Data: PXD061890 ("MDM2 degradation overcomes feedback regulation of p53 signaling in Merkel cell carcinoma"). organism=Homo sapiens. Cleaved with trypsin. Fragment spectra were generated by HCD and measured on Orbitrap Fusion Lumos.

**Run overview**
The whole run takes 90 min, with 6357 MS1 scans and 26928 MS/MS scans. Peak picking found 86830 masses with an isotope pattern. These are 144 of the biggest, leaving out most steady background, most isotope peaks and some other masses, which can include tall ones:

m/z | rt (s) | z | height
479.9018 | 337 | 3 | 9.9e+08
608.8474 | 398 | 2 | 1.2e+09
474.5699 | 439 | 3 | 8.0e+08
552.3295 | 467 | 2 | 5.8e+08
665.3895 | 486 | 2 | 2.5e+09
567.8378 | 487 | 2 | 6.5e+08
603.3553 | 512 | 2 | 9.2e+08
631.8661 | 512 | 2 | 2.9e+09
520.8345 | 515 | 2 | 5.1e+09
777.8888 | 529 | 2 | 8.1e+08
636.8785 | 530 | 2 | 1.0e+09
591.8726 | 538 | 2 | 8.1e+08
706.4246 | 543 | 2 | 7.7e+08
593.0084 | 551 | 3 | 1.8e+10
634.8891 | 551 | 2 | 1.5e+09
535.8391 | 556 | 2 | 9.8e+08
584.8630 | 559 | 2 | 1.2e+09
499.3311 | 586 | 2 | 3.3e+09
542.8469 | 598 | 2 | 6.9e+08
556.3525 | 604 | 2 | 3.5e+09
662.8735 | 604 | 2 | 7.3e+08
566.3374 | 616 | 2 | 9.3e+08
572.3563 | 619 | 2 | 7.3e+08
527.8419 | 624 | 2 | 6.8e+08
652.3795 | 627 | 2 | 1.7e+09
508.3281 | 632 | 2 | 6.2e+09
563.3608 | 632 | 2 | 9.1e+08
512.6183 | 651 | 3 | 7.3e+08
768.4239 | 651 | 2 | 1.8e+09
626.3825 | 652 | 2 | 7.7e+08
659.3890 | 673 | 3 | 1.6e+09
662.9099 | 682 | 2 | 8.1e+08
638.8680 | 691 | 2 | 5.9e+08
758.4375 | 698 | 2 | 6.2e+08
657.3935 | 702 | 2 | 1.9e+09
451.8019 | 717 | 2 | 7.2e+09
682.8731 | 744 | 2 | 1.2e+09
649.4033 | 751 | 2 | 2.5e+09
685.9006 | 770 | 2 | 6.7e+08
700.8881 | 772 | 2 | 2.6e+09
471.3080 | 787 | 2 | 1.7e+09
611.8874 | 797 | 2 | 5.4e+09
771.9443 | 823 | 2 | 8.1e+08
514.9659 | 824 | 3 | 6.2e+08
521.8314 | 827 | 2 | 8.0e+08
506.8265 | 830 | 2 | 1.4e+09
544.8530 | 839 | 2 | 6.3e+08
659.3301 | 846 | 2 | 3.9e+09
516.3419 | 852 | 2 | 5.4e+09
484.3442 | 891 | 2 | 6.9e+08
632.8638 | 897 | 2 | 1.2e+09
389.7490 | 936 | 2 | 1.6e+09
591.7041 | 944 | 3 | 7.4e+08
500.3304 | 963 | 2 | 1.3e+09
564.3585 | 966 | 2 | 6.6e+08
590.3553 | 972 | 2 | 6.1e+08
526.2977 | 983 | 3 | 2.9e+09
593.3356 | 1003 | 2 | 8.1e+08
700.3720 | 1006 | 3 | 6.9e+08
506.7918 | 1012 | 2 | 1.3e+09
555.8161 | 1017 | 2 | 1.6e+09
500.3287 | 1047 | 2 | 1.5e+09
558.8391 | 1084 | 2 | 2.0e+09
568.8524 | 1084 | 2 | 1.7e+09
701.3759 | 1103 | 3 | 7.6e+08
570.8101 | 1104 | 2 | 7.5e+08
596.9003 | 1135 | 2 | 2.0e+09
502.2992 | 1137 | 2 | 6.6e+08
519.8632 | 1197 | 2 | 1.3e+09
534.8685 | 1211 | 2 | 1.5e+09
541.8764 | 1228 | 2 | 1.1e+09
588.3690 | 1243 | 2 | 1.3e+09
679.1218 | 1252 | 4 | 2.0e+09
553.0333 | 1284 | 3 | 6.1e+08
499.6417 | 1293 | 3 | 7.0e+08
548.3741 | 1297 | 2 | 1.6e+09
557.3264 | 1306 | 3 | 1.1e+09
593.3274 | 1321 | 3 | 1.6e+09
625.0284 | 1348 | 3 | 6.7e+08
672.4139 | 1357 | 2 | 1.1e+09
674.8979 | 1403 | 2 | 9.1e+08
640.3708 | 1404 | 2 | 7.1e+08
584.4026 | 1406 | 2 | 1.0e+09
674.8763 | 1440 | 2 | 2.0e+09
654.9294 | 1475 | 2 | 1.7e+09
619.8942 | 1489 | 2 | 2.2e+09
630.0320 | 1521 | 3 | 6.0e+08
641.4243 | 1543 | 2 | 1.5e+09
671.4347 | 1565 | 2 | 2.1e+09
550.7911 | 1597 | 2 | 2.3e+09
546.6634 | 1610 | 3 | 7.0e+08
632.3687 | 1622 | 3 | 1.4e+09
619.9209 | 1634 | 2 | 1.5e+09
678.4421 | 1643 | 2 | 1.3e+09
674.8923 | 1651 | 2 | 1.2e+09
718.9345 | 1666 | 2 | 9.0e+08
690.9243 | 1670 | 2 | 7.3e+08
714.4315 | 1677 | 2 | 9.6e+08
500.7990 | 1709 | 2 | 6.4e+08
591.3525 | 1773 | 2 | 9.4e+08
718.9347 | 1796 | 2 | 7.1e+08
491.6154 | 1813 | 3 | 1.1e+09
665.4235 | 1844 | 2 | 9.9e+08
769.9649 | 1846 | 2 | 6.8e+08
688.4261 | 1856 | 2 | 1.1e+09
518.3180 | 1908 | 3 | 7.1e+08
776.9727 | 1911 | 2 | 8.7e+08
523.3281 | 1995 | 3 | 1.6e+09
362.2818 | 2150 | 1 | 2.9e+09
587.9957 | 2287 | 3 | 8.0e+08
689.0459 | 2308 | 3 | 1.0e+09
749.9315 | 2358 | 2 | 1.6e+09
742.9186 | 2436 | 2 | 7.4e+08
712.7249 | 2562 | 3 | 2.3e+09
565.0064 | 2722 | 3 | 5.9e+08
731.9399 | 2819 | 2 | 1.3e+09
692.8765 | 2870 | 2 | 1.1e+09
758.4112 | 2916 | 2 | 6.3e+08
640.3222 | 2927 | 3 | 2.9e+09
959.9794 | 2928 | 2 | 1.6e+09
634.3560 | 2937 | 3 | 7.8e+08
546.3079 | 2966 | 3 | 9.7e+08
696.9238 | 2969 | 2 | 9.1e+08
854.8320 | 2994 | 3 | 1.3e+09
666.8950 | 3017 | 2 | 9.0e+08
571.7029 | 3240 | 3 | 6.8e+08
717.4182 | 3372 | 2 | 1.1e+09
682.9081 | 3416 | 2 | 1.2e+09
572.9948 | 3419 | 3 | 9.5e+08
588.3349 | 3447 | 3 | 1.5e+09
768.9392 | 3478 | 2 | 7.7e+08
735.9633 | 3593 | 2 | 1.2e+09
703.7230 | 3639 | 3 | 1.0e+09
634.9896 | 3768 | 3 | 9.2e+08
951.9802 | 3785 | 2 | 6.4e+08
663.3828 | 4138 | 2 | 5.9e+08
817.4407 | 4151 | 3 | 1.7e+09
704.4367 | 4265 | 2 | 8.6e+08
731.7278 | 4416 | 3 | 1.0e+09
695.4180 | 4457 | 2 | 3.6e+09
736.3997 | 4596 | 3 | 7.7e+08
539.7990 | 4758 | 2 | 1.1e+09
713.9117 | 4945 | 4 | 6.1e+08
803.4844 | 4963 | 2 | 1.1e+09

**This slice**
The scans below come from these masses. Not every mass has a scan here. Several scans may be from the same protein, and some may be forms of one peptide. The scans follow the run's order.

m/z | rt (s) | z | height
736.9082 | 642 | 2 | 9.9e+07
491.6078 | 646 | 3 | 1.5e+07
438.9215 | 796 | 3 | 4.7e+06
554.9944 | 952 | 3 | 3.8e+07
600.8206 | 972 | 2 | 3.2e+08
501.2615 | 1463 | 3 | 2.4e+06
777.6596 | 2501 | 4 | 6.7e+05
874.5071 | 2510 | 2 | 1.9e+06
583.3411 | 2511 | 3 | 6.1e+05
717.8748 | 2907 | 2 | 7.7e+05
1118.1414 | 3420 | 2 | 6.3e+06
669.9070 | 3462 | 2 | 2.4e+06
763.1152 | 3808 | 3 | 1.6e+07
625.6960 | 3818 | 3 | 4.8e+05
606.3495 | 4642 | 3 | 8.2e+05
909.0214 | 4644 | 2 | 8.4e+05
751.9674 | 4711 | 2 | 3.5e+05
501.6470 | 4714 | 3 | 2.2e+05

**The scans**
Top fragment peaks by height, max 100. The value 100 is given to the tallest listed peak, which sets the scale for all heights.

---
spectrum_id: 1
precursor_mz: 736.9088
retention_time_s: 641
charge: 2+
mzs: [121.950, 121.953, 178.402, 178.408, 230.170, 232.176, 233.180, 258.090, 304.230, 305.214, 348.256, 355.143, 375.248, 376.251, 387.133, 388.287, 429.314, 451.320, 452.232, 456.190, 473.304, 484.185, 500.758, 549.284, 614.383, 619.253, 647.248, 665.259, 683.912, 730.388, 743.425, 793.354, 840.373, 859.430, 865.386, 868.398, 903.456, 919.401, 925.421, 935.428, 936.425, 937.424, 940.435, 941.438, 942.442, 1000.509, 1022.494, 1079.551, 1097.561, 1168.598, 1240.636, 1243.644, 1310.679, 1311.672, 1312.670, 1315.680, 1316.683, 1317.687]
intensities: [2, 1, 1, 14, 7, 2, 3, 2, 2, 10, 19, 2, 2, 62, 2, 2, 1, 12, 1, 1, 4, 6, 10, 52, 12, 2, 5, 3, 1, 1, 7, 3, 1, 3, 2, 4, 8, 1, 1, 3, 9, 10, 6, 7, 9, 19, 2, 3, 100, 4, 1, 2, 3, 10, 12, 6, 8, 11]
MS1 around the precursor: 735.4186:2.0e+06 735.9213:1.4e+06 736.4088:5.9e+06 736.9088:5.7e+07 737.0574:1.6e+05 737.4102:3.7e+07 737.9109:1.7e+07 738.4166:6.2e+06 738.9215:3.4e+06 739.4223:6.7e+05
ID: (+304.21)-APPC(+57.02)EYK(+304.21) - near certain
Ions assigned:
y6: 1097.561
b1: 376.251
y6(2+): 549.284
a1: 348.256
y5: 1000.509
y1: 451.320
y2: 614.383
intact tag: 305.214
y5(2+): 500.758
y4: 903.456
y3: 743.425
internal-PPC(+57.02)E: 484.185
internal-PPC(+57.02)EY: 647.248
b2: 473.304
b5: 859.430
y6-H2O: 1079.551
b6: 1022.494
internal-PPC(+57.02): 355.143
internal-PC(+57.02): 258.090
internal-PC(+57.02)E: 387.133
y4(2+): 452.232
b4: 730.388

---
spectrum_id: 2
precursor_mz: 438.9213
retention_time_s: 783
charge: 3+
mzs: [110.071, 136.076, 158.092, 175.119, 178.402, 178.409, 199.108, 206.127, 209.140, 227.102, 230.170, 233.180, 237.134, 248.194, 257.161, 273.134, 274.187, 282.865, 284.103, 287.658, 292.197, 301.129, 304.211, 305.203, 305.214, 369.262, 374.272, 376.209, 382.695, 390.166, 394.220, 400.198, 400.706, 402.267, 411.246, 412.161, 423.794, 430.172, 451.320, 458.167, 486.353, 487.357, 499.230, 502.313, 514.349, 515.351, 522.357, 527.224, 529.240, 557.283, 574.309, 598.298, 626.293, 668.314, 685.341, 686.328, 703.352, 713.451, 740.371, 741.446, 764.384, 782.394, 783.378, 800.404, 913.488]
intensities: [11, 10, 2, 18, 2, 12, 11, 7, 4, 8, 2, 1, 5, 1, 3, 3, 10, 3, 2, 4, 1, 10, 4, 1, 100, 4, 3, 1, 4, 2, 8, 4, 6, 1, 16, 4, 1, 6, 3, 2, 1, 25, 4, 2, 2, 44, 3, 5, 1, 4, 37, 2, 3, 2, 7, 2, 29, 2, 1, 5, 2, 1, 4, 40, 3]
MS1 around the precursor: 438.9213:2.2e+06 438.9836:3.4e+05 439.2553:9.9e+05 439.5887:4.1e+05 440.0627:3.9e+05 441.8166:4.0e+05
ID: (+304.21)-PLPEYHVR - near certain
Ions assigned:
intact tag: 305.214
b2: 515.351
y6: 800.404
y4: 574.309
y5: 703.352
a2: 487.357
y1: 175.119
y3: 411.246
internal-PE-CO: 199.108
imm. H: 110.071
internal-YH: 301.129
imm. Y: 136.076
y2: 274.187
y3-NH3: 394.220
internal-PE: 227.102
y3(2+): 206.127
y5-H2O: 685.341
internal-EYH: 430.172
y6(2+): 400.706
internal-HV: 237.134
internal-PEYH: 527.224
b4: 741.446
internal-HV-CO: 209.140
y4-NH3: 557.283
y6-NH3: 783.378
internal-EYH-H2O: 412.161
internal-YHV: 400.198
y4(2+): 287.658
a1: 374.272
y7: 913.488
internal-PEYHV: 626.293
internal-YH-CO: 273.134
y2-NH3: 257.161
internal-PEY: 390.166
y5-NH3: 686.328
y1-NH3: 158.092
a4: 713.451
internal-EYHV: 529.240
y6-H2O: 782.394
b1: 402.267

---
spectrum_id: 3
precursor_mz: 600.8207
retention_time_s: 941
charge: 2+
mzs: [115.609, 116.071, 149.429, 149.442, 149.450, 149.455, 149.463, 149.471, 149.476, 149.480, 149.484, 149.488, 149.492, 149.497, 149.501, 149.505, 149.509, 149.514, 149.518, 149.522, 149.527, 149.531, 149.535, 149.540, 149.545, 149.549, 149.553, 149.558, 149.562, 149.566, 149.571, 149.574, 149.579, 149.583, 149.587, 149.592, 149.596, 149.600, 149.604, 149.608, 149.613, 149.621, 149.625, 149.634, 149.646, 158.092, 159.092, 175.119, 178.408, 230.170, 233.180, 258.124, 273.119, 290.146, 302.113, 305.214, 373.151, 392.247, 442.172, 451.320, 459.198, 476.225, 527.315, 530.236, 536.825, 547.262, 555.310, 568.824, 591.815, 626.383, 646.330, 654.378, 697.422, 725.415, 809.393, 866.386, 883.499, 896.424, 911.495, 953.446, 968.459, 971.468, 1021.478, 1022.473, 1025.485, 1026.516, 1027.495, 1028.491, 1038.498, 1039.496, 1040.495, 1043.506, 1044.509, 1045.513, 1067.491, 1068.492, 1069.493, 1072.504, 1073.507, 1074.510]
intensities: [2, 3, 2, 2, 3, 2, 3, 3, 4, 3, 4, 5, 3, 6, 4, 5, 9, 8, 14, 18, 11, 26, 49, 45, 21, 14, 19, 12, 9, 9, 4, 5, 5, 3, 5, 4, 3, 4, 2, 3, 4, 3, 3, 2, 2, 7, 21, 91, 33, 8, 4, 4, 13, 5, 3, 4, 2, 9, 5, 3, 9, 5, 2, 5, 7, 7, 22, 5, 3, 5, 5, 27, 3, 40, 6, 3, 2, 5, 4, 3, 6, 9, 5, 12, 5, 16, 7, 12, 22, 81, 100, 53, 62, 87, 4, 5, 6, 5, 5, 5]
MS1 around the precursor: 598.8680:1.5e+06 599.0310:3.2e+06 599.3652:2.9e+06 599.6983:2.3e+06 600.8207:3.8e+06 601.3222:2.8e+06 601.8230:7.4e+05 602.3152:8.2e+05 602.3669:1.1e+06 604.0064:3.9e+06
ID: (+304.21)-SYVAWDR - near certain
Ions assigned:
y1: 175.119
b4: 725.415
b3: 654.378
b2: 555.310
imm. W: 159.092
b6: 1026.516
y2-NH3: 273.119
y3-NH3: 459.198
b1: 392.247
y1-NH3: 158.092
y4: 547.262
y6: 809.393
a3: 626.383
y5: 646.330
y2: 290.146
y3: 476.225
y4-NH3: 530.236
b5: 911.495
intact tag: 305.214
a4: 697.422
precursor-H2O(2+): 591.815
a2: 527.315
internal-AWD: 373.151
a5: 883.499

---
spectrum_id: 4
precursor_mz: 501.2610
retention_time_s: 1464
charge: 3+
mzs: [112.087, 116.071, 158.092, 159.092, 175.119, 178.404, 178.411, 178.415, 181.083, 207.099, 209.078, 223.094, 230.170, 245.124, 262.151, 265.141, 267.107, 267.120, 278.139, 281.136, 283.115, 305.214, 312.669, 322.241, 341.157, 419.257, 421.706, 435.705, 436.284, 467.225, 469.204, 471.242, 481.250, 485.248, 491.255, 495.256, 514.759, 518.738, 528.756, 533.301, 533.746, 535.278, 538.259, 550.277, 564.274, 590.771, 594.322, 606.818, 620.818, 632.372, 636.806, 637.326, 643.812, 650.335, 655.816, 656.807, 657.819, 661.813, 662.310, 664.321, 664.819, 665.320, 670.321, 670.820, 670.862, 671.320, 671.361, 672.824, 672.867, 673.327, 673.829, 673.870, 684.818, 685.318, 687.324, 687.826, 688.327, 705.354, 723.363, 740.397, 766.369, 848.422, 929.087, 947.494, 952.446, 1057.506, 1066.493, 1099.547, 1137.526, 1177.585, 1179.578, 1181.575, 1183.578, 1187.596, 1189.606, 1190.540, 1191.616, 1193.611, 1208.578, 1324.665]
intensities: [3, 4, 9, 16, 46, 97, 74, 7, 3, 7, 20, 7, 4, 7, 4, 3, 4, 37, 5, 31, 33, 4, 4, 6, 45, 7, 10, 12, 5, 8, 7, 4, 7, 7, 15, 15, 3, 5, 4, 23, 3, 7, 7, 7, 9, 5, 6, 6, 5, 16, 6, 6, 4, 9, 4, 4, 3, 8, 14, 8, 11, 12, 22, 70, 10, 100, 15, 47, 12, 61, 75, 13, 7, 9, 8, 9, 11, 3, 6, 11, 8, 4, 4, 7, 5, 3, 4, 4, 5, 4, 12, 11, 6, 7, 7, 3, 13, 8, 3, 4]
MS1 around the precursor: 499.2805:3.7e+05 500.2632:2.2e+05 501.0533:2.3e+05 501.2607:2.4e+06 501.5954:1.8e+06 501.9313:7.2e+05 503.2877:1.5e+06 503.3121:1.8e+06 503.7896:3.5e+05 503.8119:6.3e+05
ID: (+304.21)-NNWEVSALSR, carrying a sodium ion in place of a proton (+21.982 Da) at an undetermined site - toss-up
Ions assigned:
y1: 175.119
b2: 533.301
y6: 632.372
imm. W: 159.092
precursor-H2O(3+): 495.256
y1-NH3: 158.092
y7-NH3: 766.369
y2-NH3: 245.124
b1: 419.257
b5-NH3: 952.446
y9-NH3: 1066.493
y2: 262.151
intact tag: 305.214
imm. R-NH3: 112.087
y9-NH3(2+): 533.746

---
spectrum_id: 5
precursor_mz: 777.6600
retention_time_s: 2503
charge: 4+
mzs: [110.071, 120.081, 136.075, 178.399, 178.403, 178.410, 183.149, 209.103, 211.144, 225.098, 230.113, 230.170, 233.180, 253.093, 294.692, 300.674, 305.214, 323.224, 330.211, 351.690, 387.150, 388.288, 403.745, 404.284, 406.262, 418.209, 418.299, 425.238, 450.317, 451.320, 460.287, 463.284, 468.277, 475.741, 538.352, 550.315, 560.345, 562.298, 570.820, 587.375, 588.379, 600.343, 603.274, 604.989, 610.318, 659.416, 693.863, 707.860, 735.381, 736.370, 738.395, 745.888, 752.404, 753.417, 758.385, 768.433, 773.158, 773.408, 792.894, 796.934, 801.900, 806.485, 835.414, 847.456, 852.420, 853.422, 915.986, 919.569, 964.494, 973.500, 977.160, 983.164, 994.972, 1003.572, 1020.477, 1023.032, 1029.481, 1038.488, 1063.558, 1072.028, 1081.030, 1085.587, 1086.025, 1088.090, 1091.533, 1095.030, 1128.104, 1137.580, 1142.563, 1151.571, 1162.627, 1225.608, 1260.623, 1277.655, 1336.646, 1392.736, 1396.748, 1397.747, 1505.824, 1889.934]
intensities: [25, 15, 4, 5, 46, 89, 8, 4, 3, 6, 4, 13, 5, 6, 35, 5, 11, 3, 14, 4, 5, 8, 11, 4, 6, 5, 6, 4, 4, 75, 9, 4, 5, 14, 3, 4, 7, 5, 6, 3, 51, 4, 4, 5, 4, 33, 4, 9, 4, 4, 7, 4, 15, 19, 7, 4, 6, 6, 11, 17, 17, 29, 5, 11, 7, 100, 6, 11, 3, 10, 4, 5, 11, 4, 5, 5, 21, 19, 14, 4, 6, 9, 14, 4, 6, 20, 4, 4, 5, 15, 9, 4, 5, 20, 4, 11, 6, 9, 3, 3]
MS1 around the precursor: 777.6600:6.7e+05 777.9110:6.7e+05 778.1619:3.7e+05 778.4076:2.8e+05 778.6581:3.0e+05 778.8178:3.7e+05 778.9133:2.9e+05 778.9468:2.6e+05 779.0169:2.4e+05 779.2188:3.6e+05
ID: (+304.21)-TGSSTDPLVDHTSPSSDSLLFAHK(+304.21) - near certain
Ions assigned:
b6: 853.422
y1: 451.320
y2: 588.379
y2(2+): 294.692
y3: 659.416
y4: 806.485
imm. H: 110.071
b18-H2O(2+): 1029.481
b10: 1277.655
b19(2+): 1095.030
b18(2+): 1038.488
y11(2+): 753.417
y12(2+): 796.934
b13(2+): 801.900
b20(2+): 1151.571
imm. F: 120.081
y18(3+): 752.404
b19-H2O(2+): 1086.025
b8: 1063.558
y3(2+): 330.211
b17(2+): 994.972
intact tag: 305.214
b13-H2O(2+): 792.894
y4(2+): 403.745
y13(2+): 847.456
y5: 919.569
y15(2+): 973.500
b9: 1162.627
y5(2+): 460.287
b11(2+): 707.860
internal-PL-CO: 183.149
b12(2+): 758.385
b5: 738.395
y7(2+): 560.345
y14(2+): 915.986
precursor-H2O(4+): 773.158
internal-DH: 253.093
precursor-NH3(4+): 773.408
b1: 406.262
internal-DH-CO: 225.098
y16(2+): 1023.032
internal-PSSD: 387.150
internal-PLVDH: 562.298
b6-H2O: 835.414
b20-H2O(2+): 1142.563
b22(2+): 1260.623
y18(2+): 1128.104
b3: 550.315
internal-DPLV: 425.238
b2: 463.284
internal-AH: 209.103
internal-PL: 211.144
y11: 1505.824
y15-H2O(2+): 964.494

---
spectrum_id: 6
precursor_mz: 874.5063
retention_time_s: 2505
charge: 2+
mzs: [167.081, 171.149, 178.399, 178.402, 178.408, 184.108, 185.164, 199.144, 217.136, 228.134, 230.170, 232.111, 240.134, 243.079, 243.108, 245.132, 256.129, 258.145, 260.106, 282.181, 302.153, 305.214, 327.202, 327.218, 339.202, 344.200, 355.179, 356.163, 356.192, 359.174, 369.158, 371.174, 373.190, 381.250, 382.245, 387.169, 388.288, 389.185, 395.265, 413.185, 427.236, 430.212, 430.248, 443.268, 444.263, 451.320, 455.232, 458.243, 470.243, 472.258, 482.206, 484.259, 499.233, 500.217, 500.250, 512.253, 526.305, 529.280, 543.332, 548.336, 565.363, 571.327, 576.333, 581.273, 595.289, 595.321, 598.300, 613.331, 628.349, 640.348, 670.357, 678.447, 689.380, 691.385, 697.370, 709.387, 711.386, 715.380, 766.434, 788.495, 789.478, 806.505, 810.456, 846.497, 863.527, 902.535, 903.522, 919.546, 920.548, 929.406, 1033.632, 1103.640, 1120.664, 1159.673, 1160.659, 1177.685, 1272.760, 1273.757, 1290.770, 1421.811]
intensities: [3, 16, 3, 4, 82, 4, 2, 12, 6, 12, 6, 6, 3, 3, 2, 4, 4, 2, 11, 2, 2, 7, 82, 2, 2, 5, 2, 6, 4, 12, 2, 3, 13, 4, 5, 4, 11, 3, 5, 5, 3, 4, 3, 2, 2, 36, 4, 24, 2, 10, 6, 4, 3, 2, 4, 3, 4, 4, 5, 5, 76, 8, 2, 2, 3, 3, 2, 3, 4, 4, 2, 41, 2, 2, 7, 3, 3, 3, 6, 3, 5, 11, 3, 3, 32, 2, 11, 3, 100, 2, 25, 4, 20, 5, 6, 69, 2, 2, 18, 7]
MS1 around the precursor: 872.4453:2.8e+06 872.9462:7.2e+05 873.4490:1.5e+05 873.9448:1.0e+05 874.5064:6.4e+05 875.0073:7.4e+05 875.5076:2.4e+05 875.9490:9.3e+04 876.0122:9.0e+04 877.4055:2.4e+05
ID: VVQMLGSLGGQINK(+304.21) - near certain
Ions assigned:
y6: 920.548
b3: 327.202
y2: 565.363
y9: 1177.685
y3: 678.447
y1: 451.320
y5: 863.527
y7: 1033.632
b4: 458.243
y8: 1120.664
y10: 1290.770
a2: 171.149
internal-QML: 373.190
b2: 199.144
internal-VQM: 359.174
internal-VQ: 228.134
y6-NH3: 903.522
internal-QM: 260.106
y4: 806.505
internal-VQML: 472.258
b5: 571.327
intact tag: 305.214
b7-H2O: 697.370
y11: 1421.811
internal-ML-CO: 217.136
y9-NH3: 1160.659
internal-QM-CO: 232.111
y12-H2O(2+): 766.434
y9-H2O: 1159.673
a5: 543.332
y4-NH3: 789.478
y2-NH3: 548.336
internal-ML: 245.132
b6: 628.349
internal-QIN: 356.192
internal-QMLG: 430.212
y8-NH3: 1103.640
y5-NH3: 846.497
a4: 430.248
b7: 715.380
internal-LGS-H2O: 240.134
b8-H2O: 810.456
internal-MLGS: 389.185
y4-H2O: 788.495
internal-LGS: 258.145
internal-MLG: 302.153
internal-GGQ: 243.108
y10-H2O+i: 1273.757
y10-H2O: 1272.760

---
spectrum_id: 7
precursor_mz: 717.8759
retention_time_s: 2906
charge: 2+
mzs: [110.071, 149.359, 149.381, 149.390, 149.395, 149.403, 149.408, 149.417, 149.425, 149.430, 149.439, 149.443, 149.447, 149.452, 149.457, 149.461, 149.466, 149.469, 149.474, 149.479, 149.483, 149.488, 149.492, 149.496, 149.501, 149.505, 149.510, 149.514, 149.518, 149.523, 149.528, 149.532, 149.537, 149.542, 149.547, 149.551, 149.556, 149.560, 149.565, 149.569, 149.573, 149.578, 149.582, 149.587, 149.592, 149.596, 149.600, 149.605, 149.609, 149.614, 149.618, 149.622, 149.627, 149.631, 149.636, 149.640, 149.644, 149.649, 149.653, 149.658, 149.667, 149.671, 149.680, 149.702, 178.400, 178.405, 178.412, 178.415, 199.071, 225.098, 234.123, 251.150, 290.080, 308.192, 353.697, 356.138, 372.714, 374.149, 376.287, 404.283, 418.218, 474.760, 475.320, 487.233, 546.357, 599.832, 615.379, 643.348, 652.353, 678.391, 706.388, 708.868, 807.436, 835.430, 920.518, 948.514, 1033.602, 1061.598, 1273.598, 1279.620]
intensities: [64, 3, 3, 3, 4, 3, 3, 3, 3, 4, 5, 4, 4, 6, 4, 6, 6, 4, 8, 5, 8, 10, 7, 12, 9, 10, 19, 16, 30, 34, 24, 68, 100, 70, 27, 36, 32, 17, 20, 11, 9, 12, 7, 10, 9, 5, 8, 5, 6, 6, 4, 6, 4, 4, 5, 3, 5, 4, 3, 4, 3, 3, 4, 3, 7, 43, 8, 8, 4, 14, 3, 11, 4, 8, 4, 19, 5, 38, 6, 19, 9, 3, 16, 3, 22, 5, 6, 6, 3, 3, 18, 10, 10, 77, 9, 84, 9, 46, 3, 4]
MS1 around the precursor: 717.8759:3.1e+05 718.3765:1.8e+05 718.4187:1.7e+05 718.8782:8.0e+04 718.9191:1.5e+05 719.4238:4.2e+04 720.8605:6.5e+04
ID: (+304.21)-VAAC(+57.02)ELLHSM - near certain
Ions assigned:
b6: 948.514
b5: 835.430
imm. H: 110.071
b7: 1061.598
y3: 374.149
b3: 546.357
b1: 404.283
y3-H2O: 356.138
b4: 706.388
b2: 475.320
a5: 807.436
precursor-H2O(2+): 708.868
a6: 920.518
a7: 1033.602
b9(2+): 643.348
a1: 376.287
b8(2+): 599.832
a4: 678.391
y4: 487.233

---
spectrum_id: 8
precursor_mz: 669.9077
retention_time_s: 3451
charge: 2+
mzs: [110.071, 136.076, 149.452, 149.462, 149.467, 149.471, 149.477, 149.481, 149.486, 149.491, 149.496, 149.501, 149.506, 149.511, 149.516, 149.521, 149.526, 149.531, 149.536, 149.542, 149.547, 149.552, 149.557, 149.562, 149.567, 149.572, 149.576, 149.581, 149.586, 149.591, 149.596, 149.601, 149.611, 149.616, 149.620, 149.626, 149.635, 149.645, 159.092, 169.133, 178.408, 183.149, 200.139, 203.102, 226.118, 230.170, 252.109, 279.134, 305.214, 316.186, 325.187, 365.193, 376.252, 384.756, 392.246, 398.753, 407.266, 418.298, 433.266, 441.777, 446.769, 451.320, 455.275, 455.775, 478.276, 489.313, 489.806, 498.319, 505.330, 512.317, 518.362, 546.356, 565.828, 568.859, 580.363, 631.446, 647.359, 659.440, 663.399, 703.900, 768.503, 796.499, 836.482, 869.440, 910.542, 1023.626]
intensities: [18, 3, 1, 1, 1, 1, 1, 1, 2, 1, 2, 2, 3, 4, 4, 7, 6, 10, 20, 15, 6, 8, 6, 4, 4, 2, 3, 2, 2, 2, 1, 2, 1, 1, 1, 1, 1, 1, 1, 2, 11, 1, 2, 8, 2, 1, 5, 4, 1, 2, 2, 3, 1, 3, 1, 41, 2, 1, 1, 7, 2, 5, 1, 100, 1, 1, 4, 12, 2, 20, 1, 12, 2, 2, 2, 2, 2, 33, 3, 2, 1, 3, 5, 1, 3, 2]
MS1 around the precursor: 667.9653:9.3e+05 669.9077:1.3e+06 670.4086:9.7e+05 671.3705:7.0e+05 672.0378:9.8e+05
ID: (+304.21)-AGLLHNILPS - near certain
Ions assigned:
b6(2+): 455.775
b5(2+): 398.753
b4: 659.440
b7(2+): 512.317
imm. H: 110.071
b3: 546.356
y2: 203.102
internal-HN: 252.109
b5: 796.499
b6: 910.542
internal-LHN: 365.193
b6-H2O(2+): 446.769
b8(2+): 568.859
b7: 1023.626
y3: 316.186
a4: 631.446
intact tag: 305.214
internal-LLHN: 478.276
a3: 518.362
a5: 768.503
b1: 376.252

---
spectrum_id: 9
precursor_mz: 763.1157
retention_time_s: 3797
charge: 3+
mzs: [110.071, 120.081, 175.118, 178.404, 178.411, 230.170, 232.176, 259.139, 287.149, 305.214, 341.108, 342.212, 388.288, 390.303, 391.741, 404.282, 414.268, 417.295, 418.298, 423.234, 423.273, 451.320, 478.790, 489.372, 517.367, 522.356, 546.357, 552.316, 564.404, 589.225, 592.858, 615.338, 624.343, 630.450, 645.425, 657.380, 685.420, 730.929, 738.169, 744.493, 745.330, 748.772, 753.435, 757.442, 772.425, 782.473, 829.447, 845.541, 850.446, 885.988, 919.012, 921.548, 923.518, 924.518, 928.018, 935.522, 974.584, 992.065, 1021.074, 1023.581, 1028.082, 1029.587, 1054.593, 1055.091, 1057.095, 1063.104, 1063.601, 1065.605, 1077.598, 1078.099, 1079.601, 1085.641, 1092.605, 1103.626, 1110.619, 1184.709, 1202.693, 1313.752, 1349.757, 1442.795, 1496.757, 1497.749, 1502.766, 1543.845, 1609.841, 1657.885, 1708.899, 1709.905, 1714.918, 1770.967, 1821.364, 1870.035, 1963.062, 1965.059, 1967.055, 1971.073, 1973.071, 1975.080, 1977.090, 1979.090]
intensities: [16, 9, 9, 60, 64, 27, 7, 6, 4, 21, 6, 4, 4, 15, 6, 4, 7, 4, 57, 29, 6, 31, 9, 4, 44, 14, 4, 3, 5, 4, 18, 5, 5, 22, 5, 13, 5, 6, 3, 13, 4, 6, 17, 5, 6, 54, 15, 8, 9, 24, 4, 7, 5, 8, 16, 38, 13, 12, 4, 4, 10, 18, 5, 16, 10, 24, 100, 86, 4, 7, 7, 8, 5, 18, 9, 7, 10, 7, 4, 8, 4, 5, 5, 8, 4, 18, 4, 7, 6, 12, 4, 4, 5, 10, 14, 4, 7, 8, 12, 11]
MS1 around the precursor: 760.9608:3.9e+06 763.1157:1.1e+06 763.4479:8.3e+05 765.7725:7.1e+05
ID: (+304.21)-LVINTEEVFRPYAK(+304.21) - near certain
Ions assigned:
b1: 418.298
y4: 782.473
b2: 517.367
y13(2+): 935.522
y1: 451.320
y12(2+): 885.988
b3: 630.450
intact tag: 305.214
y11: 1657.885
y7(2+): 592.858
b7: 1103.626
b10(2+): 753.435
a1: 390.303
y11(2+): 829.447
y2: 522.356
y8(2+): 657.380
b6: 974.584
b4: 744.493
y12: 1770.967
b8: 1202.693
imm. F: 120.081
y9: 1442.795
y6: 1085.641
b5: 845.541
y10: 1543.845
y5-NH3: 921.548
y7: 1184.709
y8: 1313.752
y10(2+): 772.425
y4(2+): 391.741
y3: 685.420
precursor-NH3(3+): 757.442
b13(2+): 919.012
b9: 1349.757
a2: 489.372
y13: 1870.035

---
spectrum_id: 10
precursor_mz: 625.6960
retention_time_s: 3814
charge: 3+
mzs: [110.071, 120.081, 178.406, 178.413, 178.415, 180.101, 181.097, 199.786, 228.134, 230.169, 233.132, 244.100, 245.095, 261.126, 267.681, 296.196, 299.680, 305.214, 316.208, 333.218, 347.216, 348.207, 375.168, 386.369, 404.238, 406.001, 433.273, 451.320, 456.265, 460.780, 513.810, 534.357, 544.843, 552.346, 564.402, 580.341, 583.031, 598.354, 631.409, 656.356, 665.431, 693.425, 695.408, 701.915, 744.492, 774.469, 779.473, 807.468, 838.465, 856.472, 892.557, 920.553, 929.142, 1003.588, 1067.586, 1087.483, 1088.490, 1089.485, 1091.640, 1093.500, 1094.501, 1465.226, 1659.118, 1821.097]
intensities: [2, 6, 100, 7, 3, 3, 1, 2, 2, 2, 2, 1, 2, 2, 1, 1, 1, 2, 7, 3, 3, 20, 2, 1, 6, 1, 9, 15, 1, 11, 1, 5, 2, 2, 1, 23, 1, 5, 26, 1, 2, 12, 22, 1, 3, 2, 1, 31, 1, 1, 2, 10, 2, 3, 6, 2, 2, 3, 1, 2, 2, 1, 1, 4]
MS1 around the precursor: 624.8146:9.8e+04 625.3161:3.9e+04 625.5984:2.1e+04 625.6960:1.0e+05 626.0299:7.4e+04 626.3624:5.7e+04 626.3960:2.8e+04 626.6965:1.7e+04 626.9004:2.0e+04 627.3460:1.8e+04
ID: (+304.21)-QFINLM(+15.99)LPM(+15.99)K(+304.21) - near certain
Ions assigned:
b4: 807.468
y3-CH4SO: 631.409
b2: 580.341
y3: 695.408
y3(2+): 348.207
y1: 451.320
b3: 693.425
b5: 920.553
b1: 433.273
y3-CH4SO(2+): 316.208
imm. F: 120.081
b6: 1067.586
y2: 598.354
y2-CH4SO: 534.357
b6-CH4SO: 1003.588
y4-CH4SO: 744.492
internal-LM(+15.99): 261.126
intact tag: 305.214
internal-IN: 228.134
internal-PM(+15.99): 245.095
internal-LM(+15.99)-CO: 233.132
a2: 552.346
a3: 665.431
internal-NLM(+15.99): 375.168
a5: 892.557
a4: 779.473
y2(2+): 299.680
y2-CH4SO(2+): 267.681

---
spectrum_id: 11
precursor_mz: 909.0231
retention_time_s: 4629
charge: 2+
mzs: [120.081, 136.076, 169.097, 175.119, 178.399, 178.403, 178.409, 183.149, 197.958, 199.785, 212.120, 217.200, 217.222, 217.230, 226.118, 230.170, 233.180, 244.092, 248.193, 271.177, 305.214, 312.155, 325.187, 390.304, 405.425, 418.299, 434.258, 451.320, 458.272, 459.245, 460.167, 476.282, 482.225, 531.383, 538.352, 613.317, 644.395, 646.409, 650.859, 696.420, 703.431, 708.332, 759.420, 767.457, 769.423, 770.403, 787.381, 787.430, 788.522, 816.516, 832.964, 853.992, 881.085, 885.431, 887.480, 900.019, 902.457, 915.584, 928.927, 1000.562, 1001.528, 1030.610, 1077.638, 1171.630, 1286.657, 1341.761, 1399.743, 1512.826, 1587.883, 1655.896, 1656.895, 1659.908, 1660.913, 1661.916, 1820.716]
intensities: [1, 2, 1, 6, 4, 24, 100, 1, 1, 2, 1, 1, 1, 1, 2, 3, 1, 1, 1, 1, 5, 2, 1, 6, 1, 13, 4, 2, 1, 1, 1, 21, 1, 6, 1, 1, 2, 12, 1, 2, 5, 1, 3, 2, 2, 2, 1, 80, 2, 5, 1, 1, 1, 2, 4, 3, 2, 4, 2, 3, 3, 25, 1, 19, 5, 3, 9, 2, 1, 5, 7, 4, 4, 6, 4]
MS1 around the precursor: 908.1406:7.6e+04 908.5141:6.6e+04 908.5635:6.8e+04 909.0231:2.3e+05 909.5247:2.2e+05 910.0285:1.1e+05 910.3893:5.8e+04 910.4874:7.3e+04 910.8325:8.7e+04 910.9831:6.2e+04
ID: (+304.21)-ILDGIVDPVDSTLR - near certain
Ions assigned:
y7: 787.430
b7: 1030.610
y4: 476.282
y11: 1171.630
b1: 418.299
b3: 646.409
y13: 1399.743
y1: 175.119
a1: 390.304
b2: 531.383
b4: 703.431
y12: 1286.657
b5: 816.516
intact tag: 305.214
b6: 915.584
b10: 1341.761
y9: 1001.528
precursor-H2O(2+): 900.019
a5: 788.522
y7-H2O: 769.423
internal-VDP: 312.155
y7-NH3: 770.403
y8-NH3: 885.431
y8: 902.457
y4-H2O: 458.272
internal-PVDSTL: 613.317
y2-NH3: 271.177

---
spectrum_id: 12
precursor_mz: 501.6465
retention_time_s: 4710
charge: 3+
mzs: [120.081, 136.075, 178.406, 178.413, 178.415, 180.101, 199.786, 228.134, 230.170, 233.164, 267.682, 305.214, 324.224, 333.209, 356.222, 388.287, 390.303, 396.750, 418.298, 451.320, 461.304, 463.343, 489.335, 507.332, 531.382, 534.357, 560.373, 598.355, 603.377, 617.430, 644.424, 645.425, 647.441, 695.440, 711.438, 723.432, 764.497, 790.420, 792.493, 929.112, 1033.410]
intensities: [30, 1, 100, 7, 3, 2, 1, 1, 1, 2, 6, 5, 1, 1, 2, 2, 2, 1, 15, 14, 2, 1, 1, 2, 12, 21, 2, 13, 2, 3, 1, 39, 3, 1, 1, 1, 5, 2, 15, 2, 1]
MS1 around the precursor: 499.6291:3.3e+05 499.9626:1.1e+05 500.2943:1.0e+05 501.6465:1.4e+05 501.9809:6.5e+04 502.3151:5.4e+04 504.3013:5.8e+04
ID: (+304.21)-LLNFLM(+15.99)K(+304.21) - near certain
Ions assigned:
b3: 645.425
imm. F: 120.081
y2-CH4SO: 534.357
b1: 418.298
b4: 792.493
y1: 451.320
y2: 598.355
b2: 531.382
a4: 764.497
intact tag: 305.214
y3-CH4SO: 647.441
a3: 617.430
y3(2+): 356.222
a1: 390.303
y3: 711.438
internal-LN: 228.134
y3-CH4SO(2+): 324.224

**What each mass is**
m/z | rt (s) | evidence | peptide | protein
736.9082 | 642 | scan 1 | (+304.21)-APPC(+57.02)EYK(+304.21) | PRKDC
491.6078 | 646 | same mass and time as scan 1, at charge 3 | (+304.21)-APPC(+57.02)EYK(+304.21) | PRKDC
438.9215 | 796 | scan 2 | (+304.21)-PLPEYHVR | PRKDC
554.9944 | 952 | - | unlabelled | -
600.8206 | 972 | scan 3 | (+304.21)-SYVAWDR | PRKDC
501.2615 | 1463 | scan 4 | (+304.21)-NNWEVSALSR, carrying a sodium ion in place of a proton (+21.982 Da) at an undetermined site (only a guess) | PRKDC, if the peptide is right
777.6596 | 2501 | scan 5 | (+304.21)-TGSSTDPLVDHTSPSSDSLLFAHK(+304.21) | PRKDC
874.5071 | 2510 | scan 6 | VVQMLGSLGGQINK(+304.21) | PRKDC
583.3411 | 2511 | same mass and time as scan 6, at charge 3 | VVQMLGSLGGQINK(+304.21) | PRKDC
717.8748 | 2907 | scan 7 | (+304.21)-VAAC(+57.02)ELLHSM | PRKDC
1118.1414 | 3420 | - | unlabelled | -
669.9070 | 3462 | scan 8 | (+304.21)-AGLLHNILPS | PRKDC
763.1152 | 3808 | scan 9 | (+304.21)-LVINTEEVFRPYAK(+304.21) | PRKDC
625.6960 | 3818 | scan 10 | (+304.21)-QFINLM(+15.99)LPM(+15.99)K(+304.21) | PRKDC
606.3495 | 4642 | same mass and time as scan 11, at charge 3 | (+304.21)-ILDGIVDPVDSTLR | PRKDC
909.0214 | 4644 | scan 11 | (+304.21)-ILDGIVDPVDSTLR | PRKDC
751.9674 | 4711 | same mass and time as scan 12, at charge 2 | (+304.21)-LLNFLM(+15.99)K(+304.21) | PRKDC
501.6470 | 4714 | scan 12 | (+304.21)-LLNFLM(+15.99)K(+304.21) | PRKDC

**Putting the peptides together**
- Scans 1, 2, 3, 5, 6, 7, 8, 9, 10, 11 and 12: 11 peptides of DNA-dependent protein kinase catalytic subunit (PRKDC, P78527). These scans cover residues 855-868, 882-888, 928-937, 1013-1026, 1461-1470, 2149-2162, 2215-2221, 2660-2683, 3711-3718, 3834-3840 and 3966-3975 of its 4128 residues. Scan 4 may belong here too.